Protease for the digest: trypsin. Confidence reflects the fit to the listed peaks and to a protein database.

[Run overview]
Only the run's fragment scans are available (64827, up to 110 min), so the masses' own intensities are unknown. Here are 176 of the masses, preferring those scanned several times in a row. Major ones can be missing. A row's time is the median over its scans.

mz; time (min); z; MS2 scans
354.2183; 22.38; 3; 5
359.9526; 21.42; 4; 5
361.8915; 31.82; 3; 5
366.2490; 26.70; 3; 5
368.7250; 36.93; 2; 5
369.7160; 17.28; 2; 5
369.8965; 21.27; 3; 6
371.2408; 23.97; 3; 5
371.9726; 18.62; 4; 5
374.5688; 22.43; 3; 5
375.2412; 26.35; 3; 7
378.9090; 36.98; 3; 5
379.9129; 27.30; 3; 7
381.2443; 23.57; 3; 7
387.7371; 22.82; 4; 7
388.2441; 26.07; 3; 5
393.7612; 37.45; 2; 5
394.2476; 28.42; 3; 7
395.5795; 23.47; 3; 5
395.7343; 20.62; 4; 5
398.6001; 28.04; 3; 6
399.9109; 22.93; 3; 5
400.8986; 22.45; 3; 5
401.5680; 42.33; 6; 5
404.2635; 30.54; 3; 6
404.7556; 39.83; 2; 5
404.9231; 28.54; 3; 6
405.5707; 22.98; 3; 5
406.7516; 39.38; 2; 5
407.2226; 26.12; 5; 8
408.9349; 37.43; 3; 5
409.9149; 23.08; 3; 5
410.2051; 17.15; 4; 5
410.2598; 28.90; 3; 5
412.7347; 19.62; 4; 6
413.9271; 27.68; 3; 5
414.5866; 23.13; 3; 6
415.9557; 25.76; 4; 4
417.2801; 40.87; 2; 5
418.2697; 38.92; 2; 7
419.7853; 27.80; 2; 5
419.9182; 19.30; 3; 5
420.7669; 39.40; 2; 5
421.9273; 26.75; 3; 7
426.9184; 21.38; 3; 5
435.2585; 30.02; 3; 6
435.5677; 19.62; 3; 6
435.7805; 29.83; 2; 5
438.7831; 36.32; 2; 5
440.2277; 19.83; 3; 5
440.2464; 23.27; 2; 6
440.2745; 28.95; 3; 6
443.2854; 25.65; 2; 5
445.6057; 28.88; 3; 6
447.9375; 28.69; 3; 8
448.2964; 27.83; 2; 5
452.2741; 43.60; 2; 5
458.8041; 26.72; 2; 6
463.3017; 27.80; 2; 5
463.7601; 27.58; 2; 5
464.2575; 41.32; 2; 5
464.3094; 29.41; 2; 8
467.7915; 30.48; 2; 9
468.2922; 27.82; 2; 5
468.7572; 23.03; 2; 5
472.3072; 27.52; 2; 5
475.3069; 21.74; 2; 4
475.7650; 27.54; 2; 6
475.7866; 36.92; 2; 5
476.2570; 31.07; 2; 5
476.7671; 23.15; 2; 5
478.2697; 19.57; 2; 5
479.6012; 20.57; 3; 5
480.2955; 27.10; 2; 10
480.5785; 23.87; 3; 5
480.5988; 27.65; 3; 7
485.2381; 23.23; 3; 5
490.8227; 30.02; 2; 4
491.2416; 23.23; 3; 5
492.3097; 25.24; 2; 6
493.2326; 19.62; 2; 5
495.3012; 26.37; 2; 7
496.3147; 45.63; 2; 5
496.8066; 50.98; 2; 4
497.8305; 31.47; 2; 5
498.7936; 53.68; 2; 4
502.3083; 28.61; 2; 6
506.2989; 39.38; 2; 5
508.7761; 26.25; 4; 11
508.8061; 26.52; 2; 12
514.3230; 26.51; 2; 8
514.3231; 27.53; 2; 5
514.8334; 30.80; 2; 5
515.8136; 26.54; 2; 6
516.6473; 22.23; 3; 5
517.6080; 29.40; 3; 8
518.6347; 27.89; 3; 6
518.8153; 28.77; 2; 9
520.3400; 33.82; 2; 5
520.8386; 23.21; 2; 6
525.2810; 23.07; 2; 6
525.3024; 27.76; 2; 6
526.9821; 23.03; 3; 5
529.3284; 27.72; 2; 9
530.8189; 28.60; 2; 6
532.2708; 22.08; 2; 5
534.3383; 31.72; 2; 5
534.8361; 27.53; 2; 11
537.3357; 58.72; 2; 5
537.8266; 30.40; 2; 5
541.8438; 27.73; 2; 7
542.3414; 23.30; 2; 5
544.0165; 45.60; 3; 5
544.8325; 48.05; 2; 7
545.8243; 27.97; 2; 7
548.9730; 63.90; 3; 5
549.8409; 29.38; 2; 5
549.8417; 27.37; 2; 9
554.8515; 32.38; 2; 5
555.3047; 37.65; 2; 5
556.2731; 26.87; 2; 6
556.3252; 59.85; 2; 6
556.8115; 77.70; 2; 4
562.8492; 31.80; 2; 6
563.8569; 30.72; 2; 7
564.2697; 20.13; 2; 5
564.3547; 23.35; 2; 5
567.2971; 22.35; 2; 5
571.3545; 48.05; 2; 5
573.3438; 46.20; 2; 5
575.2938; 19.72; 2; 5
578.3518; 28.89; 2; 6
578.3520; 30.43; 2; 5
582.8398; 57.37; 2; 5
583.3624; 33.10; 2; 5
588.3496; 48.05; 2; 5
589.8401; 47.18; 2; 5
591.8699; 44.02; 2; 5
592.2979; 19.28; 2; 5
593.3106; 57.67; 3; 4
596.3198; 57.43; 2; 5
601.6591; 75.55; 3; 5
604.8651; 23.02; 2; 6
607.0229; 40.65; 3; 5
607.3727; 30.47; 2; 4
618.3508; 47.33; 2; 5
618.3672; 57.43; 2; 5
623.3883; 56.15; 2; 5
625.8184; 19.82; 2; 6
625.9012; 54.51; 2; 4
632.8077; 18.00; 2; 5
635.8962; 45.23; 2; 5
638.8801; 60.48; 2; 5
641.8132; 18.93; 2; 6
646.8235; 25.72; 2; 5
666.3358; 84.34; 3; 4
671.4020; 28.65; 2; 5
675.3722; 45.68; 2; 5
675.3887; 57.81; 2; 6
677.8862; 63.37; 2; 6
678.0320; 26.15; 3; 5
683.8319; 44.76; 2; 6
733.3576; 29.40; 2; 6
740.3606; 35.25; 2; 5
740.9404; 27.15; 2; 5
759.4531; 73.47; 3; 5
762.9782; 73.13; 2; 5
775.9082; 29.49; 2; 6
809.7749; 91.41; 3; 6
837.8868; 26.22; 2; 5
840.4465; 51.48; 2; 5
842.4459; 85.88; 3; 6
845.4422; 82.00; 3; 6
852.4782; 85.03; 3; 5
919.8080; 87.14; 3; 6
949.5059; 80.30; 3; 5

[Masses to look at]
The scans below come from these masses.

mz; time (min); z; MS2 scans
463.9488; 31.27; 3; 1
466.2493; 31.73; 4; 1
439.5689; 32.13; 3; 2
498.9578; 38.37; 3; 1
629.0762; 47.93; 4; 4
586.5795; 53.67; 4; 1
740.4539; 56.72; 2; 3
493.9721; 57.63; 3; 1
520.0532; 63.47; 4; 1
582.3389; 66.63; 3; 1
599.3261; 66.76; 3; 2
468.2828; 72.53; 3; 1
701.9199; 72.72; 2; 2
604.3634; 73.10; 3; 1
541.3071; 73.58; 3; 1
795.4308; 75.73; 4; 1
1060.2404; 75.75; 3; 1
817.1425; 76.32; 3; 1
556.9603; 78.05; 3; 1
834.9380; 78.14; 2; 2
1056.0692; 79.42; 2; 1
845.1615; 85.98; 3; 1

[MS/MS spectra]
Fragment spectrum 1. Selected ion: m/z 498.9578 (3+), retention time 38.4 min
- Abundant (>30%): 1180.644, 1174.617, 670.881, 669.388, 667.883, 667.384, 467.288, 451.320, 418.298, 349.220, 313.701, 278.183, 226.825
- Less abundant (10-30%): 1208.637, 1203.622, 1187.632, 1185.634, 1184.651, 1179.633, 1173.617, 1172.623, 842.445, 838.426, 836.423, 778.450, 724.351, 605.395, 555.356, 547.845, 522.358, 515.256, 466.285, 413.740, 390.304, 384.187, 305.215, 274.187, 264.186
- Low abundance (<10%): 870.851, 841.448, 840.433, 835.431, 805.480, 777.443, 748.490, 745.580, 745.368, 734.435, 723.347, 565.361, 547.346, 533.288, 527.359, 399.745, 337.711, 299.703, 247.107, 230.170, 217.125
Peak labels: 278.183 b_2++, 305.215 intact tag, 313.701 b_3++, 349.220 b_4++, 390.304 a_1, 413.740 b_5++, 418.298 b_1, 451.320 y_1, 522.358 y_2, 527.359 a_2, 555.356 b_2, 605.395 y_3-CH4SO, 669.388 y_3, 734.435 y_4-CH4SO
Best candidate: [TMTpro]-IHAAEM[Oxidation]AK[TMTpro] - very high, 99%

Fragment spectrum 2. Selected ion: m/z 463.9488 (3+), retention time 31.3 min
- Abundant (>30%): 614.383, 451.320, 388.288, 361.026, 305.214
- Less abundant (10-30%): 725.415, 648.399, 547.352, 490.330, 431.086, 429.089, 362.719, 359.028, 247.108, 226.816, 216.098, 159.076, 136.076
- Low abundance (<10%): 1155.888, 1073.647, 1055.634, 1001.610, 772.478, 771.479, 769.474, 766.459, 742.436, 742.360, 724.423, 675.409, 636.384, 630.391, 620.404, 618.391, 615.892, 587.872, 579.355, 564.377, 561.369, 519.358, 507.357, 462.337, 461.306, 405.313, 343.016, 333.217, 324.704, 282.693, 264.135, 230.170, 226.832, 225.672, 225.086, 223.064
Peak labels: 136.076 imm. Y, 159.076 b_2, 216.098 b_3, 305.214 intact tag, 324.704 b_4++, 451.320 y_1, 547.352 GGK[TMTpro] internal, 587.872 y_4++, 614.383 y_2, 618.391 GK[TMTpro]Q internal, 620.404 a_4, 630.391 b_4-H2O, 636.384 y_6-NH3++, 648.399 b_4, 675.409 GGK[TMTpro]Q internal, 725.415 y_3-NH3, 742.436 y_3
Best candidate: TGGK[TMTpro]QYK[TMTpro] - very high, 99%

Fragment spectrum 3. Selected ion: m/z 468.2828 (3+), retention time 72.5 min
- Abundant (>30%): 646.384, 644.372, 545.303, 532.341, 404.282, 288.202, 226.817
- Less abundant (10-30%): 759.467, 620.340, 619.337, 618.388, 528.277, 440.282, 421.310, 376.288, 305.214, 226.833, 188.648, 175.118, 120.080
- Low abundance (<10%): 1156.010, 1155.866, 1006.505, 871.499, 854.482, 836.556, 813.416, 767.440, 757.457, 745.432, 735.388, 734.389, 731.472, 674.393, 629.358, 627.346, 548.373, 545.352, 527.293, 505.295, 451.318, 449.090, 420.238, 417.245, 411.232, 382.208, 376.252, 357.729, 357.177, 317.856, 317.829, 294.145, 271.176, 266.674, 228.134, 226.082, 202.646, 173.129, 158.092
Peak labels: 158.092 y_1-NH3, 175.118 y_1, 228.134 NI internal, 271.176 y_2-NH3, 288.202 y_2, 305.214 intact tag, 357.177 VQE internal, 376.288 a_1, 404.282 b_1, 417.245 y_3, 527.293 y_4-H2O, 528.277 y_4-NH3, 532.341 b_2, 545.303 y_4, 618.388 a_3, 627.346 y_5-NH3, 629.358 b_3-NH3, 644.372 y_5, 646.384 b_3, 731.472 a_4, 757.457 y_6, 759.467 b_4, 871.499 y_7
Best candidate: [TMTpro]-VQNIVQELR - very high, 99%

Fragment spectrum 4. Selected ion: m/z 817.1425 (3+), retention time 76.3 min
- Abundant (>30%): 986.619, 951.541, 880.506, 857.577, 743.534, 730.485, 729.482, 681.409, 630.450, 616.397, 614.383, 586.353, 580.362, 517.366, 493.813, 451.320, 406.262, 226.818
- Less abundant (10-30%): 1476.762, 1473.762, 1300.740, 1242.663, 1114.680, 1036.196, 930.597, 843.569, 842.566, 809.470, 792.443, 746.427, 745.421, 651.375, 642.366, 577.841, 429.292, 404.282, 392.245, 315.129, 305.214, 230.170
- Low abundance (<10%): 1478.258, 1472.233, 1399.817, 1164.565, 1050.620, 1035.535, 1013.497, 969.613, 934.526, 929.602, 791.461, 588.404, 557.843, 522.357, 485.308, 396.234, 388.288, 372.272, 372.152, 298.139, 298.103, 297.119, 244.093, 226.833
Peak labels: 244.093 NE internal, 297.119 EQG-H2O internal, 305.214 intact tag, 315.129 EQG internal, 372.152 NEQ internal, 396.234 y_4-H2O++, 404.282 b_1, 451.320 y_1, 517.366 b_2, 580.362 y_2, 630.450 b_3, 681.409 y_3, 743.534 b_4, 791.461 y_4-H2O, 792.443 y_4-NH3, 809.470 y_4, 857.577 b_5, 880.506 y_5, 951.541 y_6, 986.619 b_6, 1050.620 y_7, 1114.680 b_7, 1300.740 b_9, 1399.817 b_10
Best candidate: [TMTpro]-VILLNEQGEVVAAQTEK[TMTpro] - very high, 99%
Probable co-eluting peptide: [TMTpro]-TPLIISGPAEDSSEMYK[TMTpro]/3 at m/z 816.11, with 614.383 y_2, 616.397 b_3, 729.482 b_4, 745.421 y_3, 842.566 b_5, 929.602 b_6

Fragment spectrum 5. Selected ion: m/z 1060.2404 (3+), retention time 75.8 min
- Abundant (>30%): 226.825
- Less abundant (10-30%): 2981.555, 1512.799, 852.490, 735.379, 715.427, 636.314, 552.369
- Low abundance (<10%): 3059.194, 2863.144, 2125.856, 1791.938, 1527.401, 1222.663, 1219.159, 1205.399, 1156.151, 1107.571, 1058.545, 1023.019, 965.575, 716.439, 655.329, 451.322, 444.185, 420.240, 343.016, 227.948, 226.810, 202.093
Peak labels: 420.240 b_1, 451.322 y_1, 552.369 y_2, 636.314 b_3, 715.427 y_3, 735.379 b_4, 852.490 y_4, 965.575 y_5, 1107.571 b_18++, 1222.663 y_19++
Best candidate: [TMTpro]-DTDVPYSNIVALNEHAAVLHYTK[TMTpro] - high, 90%

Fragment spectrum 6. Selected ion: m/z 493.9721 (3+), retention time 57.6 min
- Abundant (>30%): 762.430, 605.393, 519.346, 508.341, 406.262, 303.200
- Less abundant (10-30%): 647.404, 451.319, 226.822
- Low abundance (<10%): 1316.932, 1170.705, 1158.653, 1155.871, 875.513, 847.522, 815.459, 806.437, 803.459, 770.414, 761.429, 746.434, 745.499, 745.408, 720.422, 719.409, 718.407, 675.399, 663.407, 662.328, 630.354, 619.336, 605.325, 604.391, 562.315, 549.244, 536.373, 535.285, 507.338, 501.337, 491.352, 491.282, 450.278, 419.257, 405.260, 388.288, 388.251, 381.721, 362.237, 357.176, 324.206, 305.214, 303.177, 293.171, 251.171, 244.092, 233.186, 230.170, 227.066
Peak labels: 244.092 QD internal, 303.200 y_3++, 305.214 intact tag, 357.176 IQD internal, 406.262 b_1, 451.319 y_1, 491.352 a_2, 501.337 b_2-H2O, 508.341 y_2, 519.346 b_2, 605.393 y_3, 647.404 b_3, 745.408 b_4-NH3, 762.430 b_4, 847.522 a_5, 875.513 b_5
Best candidate: [TMTpro]-TIQDLPGK[TMTpro] - very high, 99%

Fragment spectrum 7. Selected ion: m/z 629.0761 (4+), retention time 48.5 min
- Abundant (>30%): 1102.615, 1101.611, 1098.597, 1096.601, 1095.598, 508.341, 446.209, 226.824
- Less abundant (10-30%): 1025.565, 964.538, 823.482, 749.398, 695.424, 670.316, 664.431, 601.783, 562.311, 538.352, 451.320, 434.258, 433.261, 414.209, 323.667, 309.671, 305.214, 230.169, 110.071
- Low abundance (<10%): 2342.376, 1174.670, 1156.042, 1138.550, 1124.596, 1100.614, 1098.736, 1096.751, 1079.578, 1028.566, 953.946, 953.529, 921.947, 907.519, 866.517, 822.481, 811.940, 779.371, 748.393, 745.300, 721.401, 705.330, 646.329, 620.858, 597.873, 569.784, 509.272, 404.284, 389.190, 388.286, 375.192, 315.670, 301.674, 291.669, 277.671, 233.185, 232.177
Peak labels: 110.071 imm. H, 305.214 intact tag, 323.667 b_3++, 389.190 b_4++, 446.209 b_5++, 451.320 y_1, 508.341 y_2, 509.272 b_2, 601.783 b_8++, 646.329 b_3, 664.431 y_4, 670.316 b_9++, 811.940 y_14++, 907.519 y_7, 953.946 b_16++, 964.538 y_8, 1174.670 y_10
Best candidate: [TMTpro]-GM[Oxidation]HMNPVDHPLGGGEGVGK[TMTpro] - very high, 99%

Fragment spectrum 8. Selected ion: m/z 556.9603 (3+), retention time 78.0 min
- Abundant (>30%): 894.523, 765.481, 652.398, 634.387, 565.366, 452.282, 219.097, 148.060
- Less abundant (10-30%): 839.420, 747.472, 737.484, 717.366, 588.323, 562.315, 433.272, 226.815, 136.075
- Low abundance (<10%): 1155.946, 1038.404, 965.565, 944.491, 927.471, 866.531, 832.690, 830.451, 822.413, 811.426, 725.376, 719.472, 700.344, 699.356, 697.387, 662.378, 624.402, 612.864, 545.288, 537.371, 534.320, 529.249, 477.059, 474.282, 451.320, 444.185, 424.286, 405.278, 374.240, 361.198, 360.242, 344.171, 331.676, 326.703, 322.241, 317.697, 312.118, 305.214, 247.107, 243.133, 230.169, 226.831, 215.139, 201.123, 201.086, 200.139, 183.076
Peak labels: 136.075 imm. Y, 305.214 intact tag, 344.171 y_2-NH3, 361.198 y_2, 405.278 a_1, 433.272 b_1, 474.282 y_3, 534.320 a_2, 545.288 b_2-NH3, 562.315 b_2, 588.323 y_4, 697.387 a_3, 699.356 y_5-H2O, 700.344 y_5-NH3, 717.366 y_5, 725.376 b_3, 811.426 a_4, 830.451 y_6, 839.420 b_4, 927.471 y_7-NH3, 944.491 y_7
Best candidate: [TMTpro]-QEYNLENLWR - very high, 99%
Probable co-eluting peptide: [TMTpro]-FISIEAE/2 at m/z 556.81, with 148.060 y_1, 219.097 y_2, 565.366 b_2, 652.398 b_3, 765.481 b_4, 894.523 b_5, 965.565 b_6

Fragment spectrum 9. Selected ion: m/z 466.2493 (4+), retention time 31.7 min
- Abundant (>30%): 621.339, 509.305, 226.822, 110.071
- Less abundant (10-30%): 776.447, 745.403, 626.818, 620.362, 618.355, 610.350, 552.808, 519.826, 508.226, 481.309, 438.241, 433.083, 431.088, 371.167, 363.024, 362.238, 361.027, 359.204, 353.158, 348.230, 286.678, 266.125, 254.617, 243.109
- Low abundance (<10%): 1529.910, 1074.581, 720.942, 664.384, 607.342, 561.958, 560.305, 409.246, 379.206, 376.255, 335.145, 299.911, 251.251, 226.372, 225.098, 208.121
Peak labels: 110.071 imm. H, 225.098 y_2-H2O, 243.109 y_2, 254.617 y_5++, 266.125 HGA internal, 353.158 y_4-H2O, 362.238 b_1, 371.167 y_4, 379.206 LHGA internal, 481.309 a_2, 508.226 y_5, 509.305 b_2, 552.808 b_8++, 610.350 b_3, 621.339 b_9++, 626.818 y_12++
Best candidate: [TMTpro]-GFTPSRPGHLHGAHS - very high, 99%

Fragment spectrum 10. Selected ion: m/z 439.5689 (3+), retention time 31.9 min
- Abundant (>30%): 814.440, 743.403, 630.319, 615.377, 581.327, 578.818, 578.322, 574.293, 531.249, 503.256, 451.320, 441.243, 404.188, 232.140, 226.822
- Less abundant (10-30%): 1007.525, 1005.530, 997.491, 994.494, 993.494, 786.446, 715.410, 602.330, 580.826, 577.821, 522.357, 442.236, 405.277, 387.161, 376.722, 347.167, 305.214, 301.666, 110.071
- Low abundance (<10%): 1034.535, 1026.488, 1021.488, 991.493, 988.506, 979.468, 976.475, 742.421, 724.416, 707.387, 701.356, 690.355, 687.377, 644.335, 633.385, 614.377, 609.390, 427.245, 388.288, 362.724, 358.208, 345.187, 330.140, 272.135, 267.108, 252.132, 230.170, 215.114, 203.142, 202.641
Peak labels: 503.256 b_4, 531.249 y_5, 644.335 y_6, 701.356 y_7, 786.446 b_7, 814.440 y_8
Best candidate: [Acetyl]-M[Oxidation]SIILGIDPGSR - moderate, 75%

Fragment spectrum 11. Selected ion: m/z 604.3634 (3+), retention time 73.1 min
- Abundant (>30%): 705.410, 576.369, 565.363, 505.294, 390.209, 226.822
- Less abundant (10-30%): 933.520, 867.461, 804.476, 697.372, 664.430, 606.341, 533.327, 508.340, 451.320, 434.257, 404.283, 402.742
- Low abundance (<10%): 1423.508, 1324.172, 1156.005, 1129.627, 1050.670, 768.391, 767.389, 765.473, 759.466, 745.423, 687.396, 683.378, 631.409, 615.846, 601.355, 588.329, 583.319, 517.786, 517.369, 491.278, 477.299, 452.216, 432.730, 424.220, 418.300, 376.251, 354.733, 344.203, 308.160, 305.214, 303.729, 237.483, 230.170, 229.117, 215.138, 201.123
Peak labels: 201.123 TV internal, 215.138 LT internal, 229.117 VE internal, 305.214 intact tag, 434.257 b_1, 451.320 y_1, 477.299 a_2, 505.294 b_2, 508.340 y_2, 565.363 y_3, 588.329 b_3-H2O, 606.341 b_3, 664.430 y_4, 687.396 b_4-H2O, 705.410 b_4, 765.473 y_5, 804.476 b_5, 933.520 b_6
Best candidate: [TMTpro]-Q[Deamidated]ATVVELTVGGK[TMTpro] - very high, 99%

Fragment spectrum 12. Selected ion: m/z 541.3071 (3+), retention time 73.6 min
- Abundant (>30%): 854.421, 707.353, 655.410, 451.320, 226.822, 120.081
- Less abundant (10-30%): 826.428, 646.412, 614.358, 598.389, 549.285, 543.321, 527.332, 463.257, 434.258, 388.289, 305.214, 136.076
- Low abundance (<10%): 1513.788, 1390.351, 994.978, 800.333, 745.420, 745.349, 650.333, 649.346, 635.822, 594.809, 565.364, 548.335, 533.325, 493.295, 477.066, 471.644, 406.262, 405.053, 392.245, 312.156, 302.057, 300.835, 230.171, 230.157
Peak labels: 120.081 imm. F, 305.214 intact tag, 406.262 a_1, 434.258 b_1, 451.320 y_1, 549.285 b_2, 598.389 y_2, 650.333 b_3, 655.410 y_3, 707.353 b_4, 826.428 a_5, 854.421 b_5
Best candidate: [TMTpro]-EDTGFIGFK[TMTpro] - very high, 99%

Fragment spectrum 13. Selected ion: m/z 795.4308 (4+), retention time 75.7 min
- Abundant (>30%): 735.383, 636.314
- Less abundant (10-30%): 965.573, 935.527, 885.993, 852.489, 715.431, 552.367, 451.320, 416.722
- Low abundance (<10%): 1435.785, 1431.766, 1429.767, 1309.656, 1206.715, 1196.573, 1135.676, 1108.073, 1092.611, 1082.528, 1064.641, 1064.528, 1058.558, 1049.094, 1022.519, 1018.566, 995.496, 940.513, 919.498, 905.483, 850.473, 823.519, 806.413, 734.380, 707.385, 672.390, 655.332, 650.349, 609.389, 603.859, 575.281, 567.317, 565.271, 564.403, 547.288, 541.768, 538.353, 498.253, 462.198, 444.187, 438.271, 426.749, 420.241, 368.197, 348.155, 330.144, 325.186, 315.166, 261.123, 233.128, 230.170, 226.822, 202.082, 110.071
The same neutral mass as scan 5, in a different charge state and at about the same time. The peaks in common include that scan's b_1, b_3, b_4, y_1, y_2, y_3, y_4 and y_5.
Peak labels: 110.071 imm. H, 202.082 SN internal, 233.128 PY-CO internal, 261.123 PY internal, 315.166 SNI internal, 330.144 PYS-H2O internal, 348.155 PYS internal, 420.241 b_1, 426.749 y_4++, 451.320 y_1, 462.198 PYSN internal, 552.367 y_2, 567.317 y_12+++, 575.281 PYSNI internal, 603.859 y_8++, 636.314 b_3, 672.390 y_9++, 707.385 a_4, 715.431 y_3, 735.383 b_4, 850.473 y_12++, 852.489 y_4, 885.993 y_13++, 935.527 y_14++, 965.573 y_5, 995.496 b_6, 1022.519 b_16++, 1049.094 y_16++, 1064.528 b_7-H2O, 1064.641 y_6, 1082.528 b_7, 1092.611 y_17++, 1135.676 y_7, 1196.573 b_8, 1206.715 y_8, 1309.656 b_9
Best candidate: [TMTpro]-DTDVPYSNIVALNEHAAVLHYTK[TMTpro] - very high, 99%

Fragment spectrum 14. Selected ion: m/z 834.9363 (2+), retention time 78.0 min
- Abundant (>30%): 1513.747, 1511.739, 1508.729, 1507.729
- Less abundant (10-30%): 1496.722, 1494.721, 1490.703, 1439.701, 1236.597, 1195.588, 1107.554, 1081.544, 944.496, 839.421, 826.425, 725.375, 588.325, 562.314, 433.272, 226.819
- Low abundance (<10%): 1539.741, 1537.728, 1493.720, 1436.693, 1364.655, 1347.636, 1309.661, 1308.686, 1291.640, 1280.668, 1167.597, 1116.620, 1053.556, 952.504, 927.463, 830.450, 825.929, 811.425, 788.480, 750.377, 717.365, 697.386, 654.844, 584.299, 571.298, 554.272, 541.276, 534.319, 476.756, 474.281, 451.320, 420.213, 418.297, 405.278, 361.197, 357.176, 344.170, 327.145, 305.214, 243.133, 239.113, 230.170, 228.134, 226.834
Same neutral mass as scan 8, in a different charge state and at about the same time. Recurring here: scan 8's b_3, b_4, y_2, y_3, y_4, y_5, y_6 and y_7.
Peak labels: 305.214 intact tag, 344.170 y_2-NH3, 357.176 NLE internal, 361.197 y_2, 405.278 a_1, 433.272 b_1, 474.281 y_3, 534.319 a_2, 562.314 b_2, 571.298 y_4-NH3, 588.325 y_4, 697.386 a_3, 717.365 y_5, 725.375 b_3, 811.425 a_4, 825.929 precursor-H2O++, 826.425 precursor-NH3++, 830.450 y_6, 839.421 b_4, 927.463 y_7-NH3, 944.496 y_7, 952.504 b_5, 1053.556 a_6, 1081.544 b_6, 1107.554 y_8, 1167.597 a_7, 1195.588 b_7, 1236.597 y_9, 1291.640 b_8-NH3
Best candidate: [TMTpro]-QEYNLENLWR - very high, 99%

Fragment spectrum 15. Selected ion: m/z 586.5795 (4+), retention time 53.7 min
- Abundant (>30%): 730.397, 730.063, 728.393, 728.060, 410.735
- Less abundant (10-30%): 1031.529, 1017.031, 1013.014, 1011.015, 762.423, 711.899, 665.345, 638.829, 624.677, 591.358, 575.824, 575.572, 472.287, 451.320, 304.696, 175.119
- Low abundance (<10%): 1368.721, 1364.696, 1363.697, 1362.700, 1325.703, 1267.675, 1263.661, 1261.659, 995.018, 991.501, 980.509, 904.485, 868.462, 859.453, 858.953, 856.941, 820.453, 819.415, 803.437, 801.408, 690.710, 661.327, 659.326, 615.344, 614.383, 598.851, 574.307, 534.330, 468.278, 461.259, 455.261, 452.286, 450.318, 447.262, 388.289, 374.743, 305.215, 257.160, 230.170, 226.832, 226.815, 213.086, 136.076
Peak labels: 136.076 imm. Y, 175.119 y_1, 257.160 y_2-NH3, 304.696 b_2++, 305.215 intact tag, 410.735 b_4++, 452.286 b_1, 455.261 y_4-NH3, 461.259 b_5++, 472.287 y_4, 534.330 y_6++, 574.307 b_7++, 591.358 b_2-NH3, 598.851 y_7++, 624.677 b_10+++, 638.829 b_8++, 690.710 b_12+++, 711.899 y_9++, 762.423 y_10++, 803.437 b_4-NH3, 859.453 y_12-H2O++, 868.462 y_12++, 904.485 b_5-NH3
Best candidate: [TMTpro]-FRPDTPEEYK[TMTpro]PTVR - very high, 99%

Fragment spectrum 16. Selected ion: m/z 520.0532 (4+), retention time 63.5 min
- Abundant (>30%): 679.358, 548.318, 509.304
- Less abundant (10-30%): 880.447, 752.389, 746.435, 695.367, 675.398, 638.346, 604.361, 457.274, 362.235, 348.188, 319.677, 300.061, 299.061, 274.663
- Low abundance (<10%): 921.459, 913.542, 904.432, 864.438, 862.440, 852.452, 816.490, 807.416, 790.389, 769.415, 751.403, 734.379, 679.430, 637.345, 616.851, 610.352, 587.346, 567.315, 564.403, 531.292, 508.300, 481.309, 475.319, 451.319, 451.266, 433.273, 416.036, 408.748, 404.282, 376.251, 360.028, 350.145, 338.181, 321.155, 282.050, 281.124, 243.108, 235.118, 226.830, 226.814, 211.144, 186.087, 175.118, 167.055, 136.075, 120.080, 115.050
Peak labels: 136.075 imm. Y, 404.282 b_1, 408.748 y_4++, 451.319 y_1, 457.274 y_5++, 475.319 b_2, 564.403 y_2, 567.315 y_7++, 604.361 b_3, 616.851 y_8++, 675.398 b_4, 679.430 y_3, 746.435 b_5, 816.490 y_4, 913.542 y_5
Best candidate: [TMTpro]-VAEAAVVGYPHDIK[TMTpro] - very high, 99%
Probable co-eluting peptide: [TMTpro]-GFEGGQMPLYR/3 at m/z 520.27, with 175.118 y_1, 338.181 y_2, 451.266 y_3, 509.304 b_2, 548.318 y_4, 638.346 b_3, 679.358 y_5, 695.367 b_4, 752.389 b_5, 807.416 y_6, 864.438 y_7, 880.447 b_6, 921.459 y_8

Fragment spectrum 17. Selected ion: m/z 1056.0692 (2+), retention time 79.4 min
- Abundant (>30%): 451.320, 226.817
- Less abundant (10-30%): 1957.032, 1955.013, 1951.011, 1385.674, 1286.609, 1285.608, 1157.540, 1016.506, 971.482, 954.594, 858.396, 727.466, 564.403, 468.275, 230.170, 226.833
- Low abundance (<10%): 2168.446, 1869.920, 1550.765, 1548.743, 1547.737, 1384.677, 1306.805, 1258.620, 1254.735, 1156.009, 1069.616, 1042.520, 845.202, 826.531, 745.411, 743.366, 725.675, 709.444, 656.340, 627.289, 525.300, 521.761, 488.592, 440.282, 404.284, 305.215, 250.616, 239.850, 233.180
Peak labels: 305.215 intact tag, 440.282 a_1, 451.320 y_1, 468.275 b_1, 525.300 b_2, 564.403 y_2, 656.340 b_3, 727.466 y_3, 743.366 b_4, 826.531 y_4, 858.396 b_5, 954.594 y_6, 971.482 b_6, 1042.520 b_7, 1069.616 y_7, 1157.540 b_8, 1285.608 b_10, 1286.609 b_10 13C, 1384.677 b_11, 1385.674 b_11 13C, 1547.737 b_12, 1548.743 b_12 13C
Best candidate: [TMTpro]-YGMSDLAN[Deamidated]GAVYIK[TMTpro] - very high, 99%

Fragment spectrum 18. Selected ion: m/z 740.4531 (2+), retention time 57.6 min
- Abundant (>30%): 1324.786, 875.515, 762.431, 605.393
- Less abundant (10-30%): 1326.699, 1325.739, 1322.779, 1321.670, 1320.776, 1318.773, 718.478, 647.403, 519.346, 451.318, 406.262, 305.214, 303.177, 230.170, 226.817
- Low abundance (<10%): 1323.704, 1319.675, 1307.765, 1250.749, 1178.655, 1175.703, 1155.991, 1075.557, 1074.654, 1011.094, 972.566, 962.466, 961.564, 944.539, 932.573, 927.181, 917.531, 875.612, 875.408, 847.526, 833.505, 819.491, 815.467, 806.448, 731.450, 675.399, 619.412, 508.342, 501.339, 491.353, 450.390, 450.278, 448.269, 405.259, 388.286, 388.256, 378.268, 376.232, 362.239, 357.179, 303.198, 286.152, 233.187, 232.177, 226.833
Same neutral mass as scan 6, in a different charge state and at about the same time. Shared peaks include that scan's b_1, b_2, b_3, b_4, b_5, y_1, y_2 and y_3.
Peak labels: 305.214 intact tag, 357.179 IQD internal, 378.268 a_1, 406.262 b_1, 451.318 y_1, 491.353 a_2, 501.339 b_2-H2O, 508.342 y_2, 519.346 b_2, 605.393 y_3, 619.412 a_3, 647.403 b_3, 718.478 y_4, 731.450 precursor-H2O++, 762.431 b_4, 833.505 y_5, 847.526 a_5, 875.515 b_5, 944.539 y_6-NH3, 961.564 y_6, 972.566 b_6, 1074.654 y_7
Best candidate: [TMTpro]-TIQDLPGK[TMTpro] - very high, 99%

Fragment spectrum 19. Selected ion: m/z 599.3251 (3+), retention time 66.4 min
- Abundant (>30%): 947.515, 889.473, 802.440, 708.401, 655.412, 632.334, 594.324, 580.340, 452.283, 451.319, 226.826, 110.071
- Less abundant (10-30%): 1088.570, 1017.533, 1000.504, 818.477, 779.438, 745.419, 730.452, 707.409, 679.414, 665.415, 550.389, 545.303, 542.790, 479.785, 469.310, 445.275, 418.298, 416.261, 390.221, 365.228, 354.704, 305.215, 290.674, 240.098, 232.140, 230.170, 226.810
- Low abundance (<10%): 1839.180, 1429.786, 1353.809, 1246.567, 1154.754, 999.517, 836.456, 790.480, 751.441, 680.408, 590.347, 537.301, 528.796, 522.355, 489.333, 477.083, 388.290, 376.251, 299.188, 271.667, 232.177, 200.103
Peak labels: 232.140 y_2, 305.215 intact tag, 416.261 y_4, 452.283 b_1, 545.303 y_5, 580.340 b_2, 632.334 y_6, 680.408 a_3, 708.401 b_3, 745.419 y_7, 751.441 a_4, 779.438 b_4, 802.440 y_8, 889.473 y_9, 999.517 y_10-H2O, 1000.504 y_10-NH3, 1017.533 y_10, 1088.570 y_11
Best candidate: [TMTpro]-FQQAQSGLSQ[Deamidated]ALGR - very high, 99%

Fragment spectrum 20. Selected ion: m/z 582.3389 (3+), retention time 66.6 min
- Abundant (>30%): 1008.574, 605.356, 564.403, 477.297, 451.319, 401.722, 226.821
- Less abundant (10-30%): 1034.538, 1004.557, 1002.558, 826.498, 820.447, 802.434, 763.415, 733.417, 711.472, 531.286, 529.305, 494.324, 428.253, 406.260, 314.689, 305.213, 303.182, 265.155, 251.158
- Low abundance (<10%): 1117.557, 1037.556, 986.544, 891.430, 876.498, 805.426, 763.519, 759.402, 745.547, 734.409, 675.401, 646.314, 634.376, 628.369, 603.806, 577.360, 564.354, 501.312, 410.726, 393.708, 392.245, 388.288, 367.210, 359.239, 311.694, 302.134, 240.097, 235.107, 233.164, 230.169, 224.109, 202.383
Peak labels: 302.134 SVD internal, 305.213 intact tag, 406.260 b_1, 451.319 y_1, 477.297 b_2, 564.403 y_2, 577.360 a_3, 605.356 b_3, 711.472 y_3, 733.417 b_4, 802.434 b_5-H2O, 820.447 b_5, 826.498 y_4, 1034.538 b_7
Best candidate: [TMTpro]-TAQQSVDFLK[TMTpro] - very high, 99%
Probable co-eluting peptide: [TMTpro]-SHVINMLDGDALR/3 at m/z 582.32, with 359.239 y_3, 529.305 b_2, 531.286 y_5, 628.369 b_3, 646.314 y_6, 759.402 y_7, 986.544 b_6, 1117.557 y_10

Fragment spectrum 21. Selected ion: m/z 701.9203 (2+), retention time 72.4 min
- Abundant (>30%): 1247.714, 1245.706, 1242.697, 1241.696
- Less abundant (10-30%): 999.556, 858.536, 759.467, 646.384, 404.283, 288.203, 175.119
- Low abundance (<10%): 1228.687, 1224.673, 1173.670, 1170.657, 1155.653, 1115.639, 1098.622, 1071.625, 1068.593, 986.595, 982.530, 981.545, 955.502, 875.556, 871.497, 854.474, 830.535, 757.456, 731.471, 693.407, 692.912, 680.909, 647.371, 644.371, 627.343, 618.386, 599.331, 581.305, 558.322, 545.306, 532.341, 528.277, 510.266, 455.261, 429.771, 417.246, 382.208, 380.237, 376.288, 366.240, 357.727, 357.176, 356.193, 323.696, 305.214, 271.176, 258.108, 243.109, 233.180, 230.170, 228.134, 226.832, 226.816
Same neutral mass as scan 3, in a different charge state and at about the same time. Shared peaks include that scan's b_4, y_1, y_2, y_3, y_4, y_5, y_6 and y_7.
Peak labels: 175.119 y_1, 271.176 y_2-NH3, 288.203 y_2, 305.214 intact tag, 356.193 QNI internal, 357.176 VQE internal, 376.288 a_1, 404.283 b_1, 417.246 y_3, 455.261 QNIV internal, 528.277 y_4-NH3, 532.341 b_2, 545.306 y_4, 618.386 a_3, 627.343 y_5-NH3, 644.371 y_5, 646.384 b_3, 692.912 precursor-H2O++, 693.407 precursor-NH3++, 731.471 a_4, 757.456 y_6, 759.467 b_4, 854.474 y_7-NH3, 858.536 b_5, 871.497 y_7, 981.545 y_8-H2O, 982.530 y_8-NH3, 986.595 b_6, 999.556 y_8, 1115.639 b_7
Best candidate: [TMTpro]-VQNIVQELR - very high, 99%

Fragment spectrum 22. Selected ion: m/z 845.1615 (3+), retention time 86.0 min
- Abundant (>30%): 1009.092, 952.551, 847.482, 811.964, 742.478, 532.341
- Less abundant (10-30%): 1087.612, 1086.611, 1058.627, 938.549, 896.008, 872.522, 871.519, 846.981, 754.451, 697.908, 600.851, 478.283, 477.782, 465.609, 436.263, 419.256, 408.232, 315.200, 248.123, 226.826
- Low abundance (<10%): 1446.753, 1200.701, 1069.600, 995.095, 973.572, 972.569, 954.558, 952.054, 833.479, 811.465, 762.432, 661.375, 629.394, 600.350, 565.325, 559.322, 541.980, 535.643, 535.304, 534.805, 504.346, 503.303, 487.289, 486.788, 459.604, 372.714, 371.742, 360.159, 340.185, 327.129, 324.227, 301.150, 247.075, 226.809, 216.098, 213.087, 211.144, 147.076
Peak labels: 147.076 y_1, 211.144 PL internal, 248.123 y_2, 301.150 y_3-H2O, 324.227 PLI internal, 504.346 a_3, 532.341 b_3, 697.908 b_8++, 754.451 b_9++, 762.432 b_5, 811.964 b_10++, 847.482 b_11++, 896.008 b_12++, 952.551 b_13++, 1009.092 b_14++, 1058.627 b_15++
Best candidate: [TMTpro]-GAVETAEK[TMTpro]LDAPLIVVATQ - very high, 99%

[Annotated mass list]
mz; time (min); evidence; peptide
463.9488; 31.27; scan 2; TGGK[TMTpro]QYK[TMTpro]
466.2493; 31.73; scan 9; [TMTpro]-GFTPSRPGHLHGAHS
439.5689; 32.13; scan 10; [Acetyl]-M[Oxidation]SIILGIDPGSR (uncertain)
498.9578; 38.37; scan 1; [TMTpro]-IHAAEM[Oxidation]AK[TMTpro]
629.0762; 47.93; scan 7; [TMTpro]-GM[Oxidation]HMNPVDHPLGGGEGVGK[TMTpro]
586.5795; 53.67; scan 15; [TMTpro]-FRPDTPEEYK[TMTpro]PTVR
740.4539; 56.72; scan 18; [TMTpro]-TIQDLPGK[TMTpro]
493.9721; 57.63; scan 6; [TMTpro]-TIQDLPGK[TMTpro]
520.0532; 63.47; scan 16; [TMTpro]-VAEAAVVGYPHDIK[TMTpro]
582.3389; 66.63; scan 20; [TMTpro]-TAQQSVDFLK[TMTpro]
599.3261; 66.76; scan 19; [TMTpro]-FQQAQSGLSQ[Deamidated]ALGR
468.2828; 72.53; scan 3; [TMTpro]-VQNIVQELR
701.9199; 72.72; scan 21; [TMTpro]-VQNIVQELR
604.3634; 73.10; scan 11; [TMTpro]-Q[Deamidated]ATVVELTVGGK[TMTpro]
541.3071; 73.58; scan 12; [TMTpro]-EDTGFIGFK[TMTpro]
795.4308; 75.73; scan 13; [TMTpro]-DTDVPYSNIVALNEHAAVLHYTK[TMTpro]
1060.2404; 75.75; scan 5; [TMTpro]-DTDVPYSNIVALNEHAAVLHYTK[TMTpro]
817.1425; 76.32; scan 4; [TMTpro]-VILLNEQGEVVAAQTEK[TMTpro]
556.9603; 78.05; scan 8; [TMTpro]-QEYNLENLWR
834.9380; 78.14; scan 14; [TMTpro]-QEYNLENLWR
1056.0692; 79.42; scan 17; [TMTpro]-YGMSDLAN[Deamidated]GAVYIK[TMTpro]
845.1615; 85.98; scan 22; [TMTpro]-GAVETAEK[TMTpro]LDAPLIVVATQ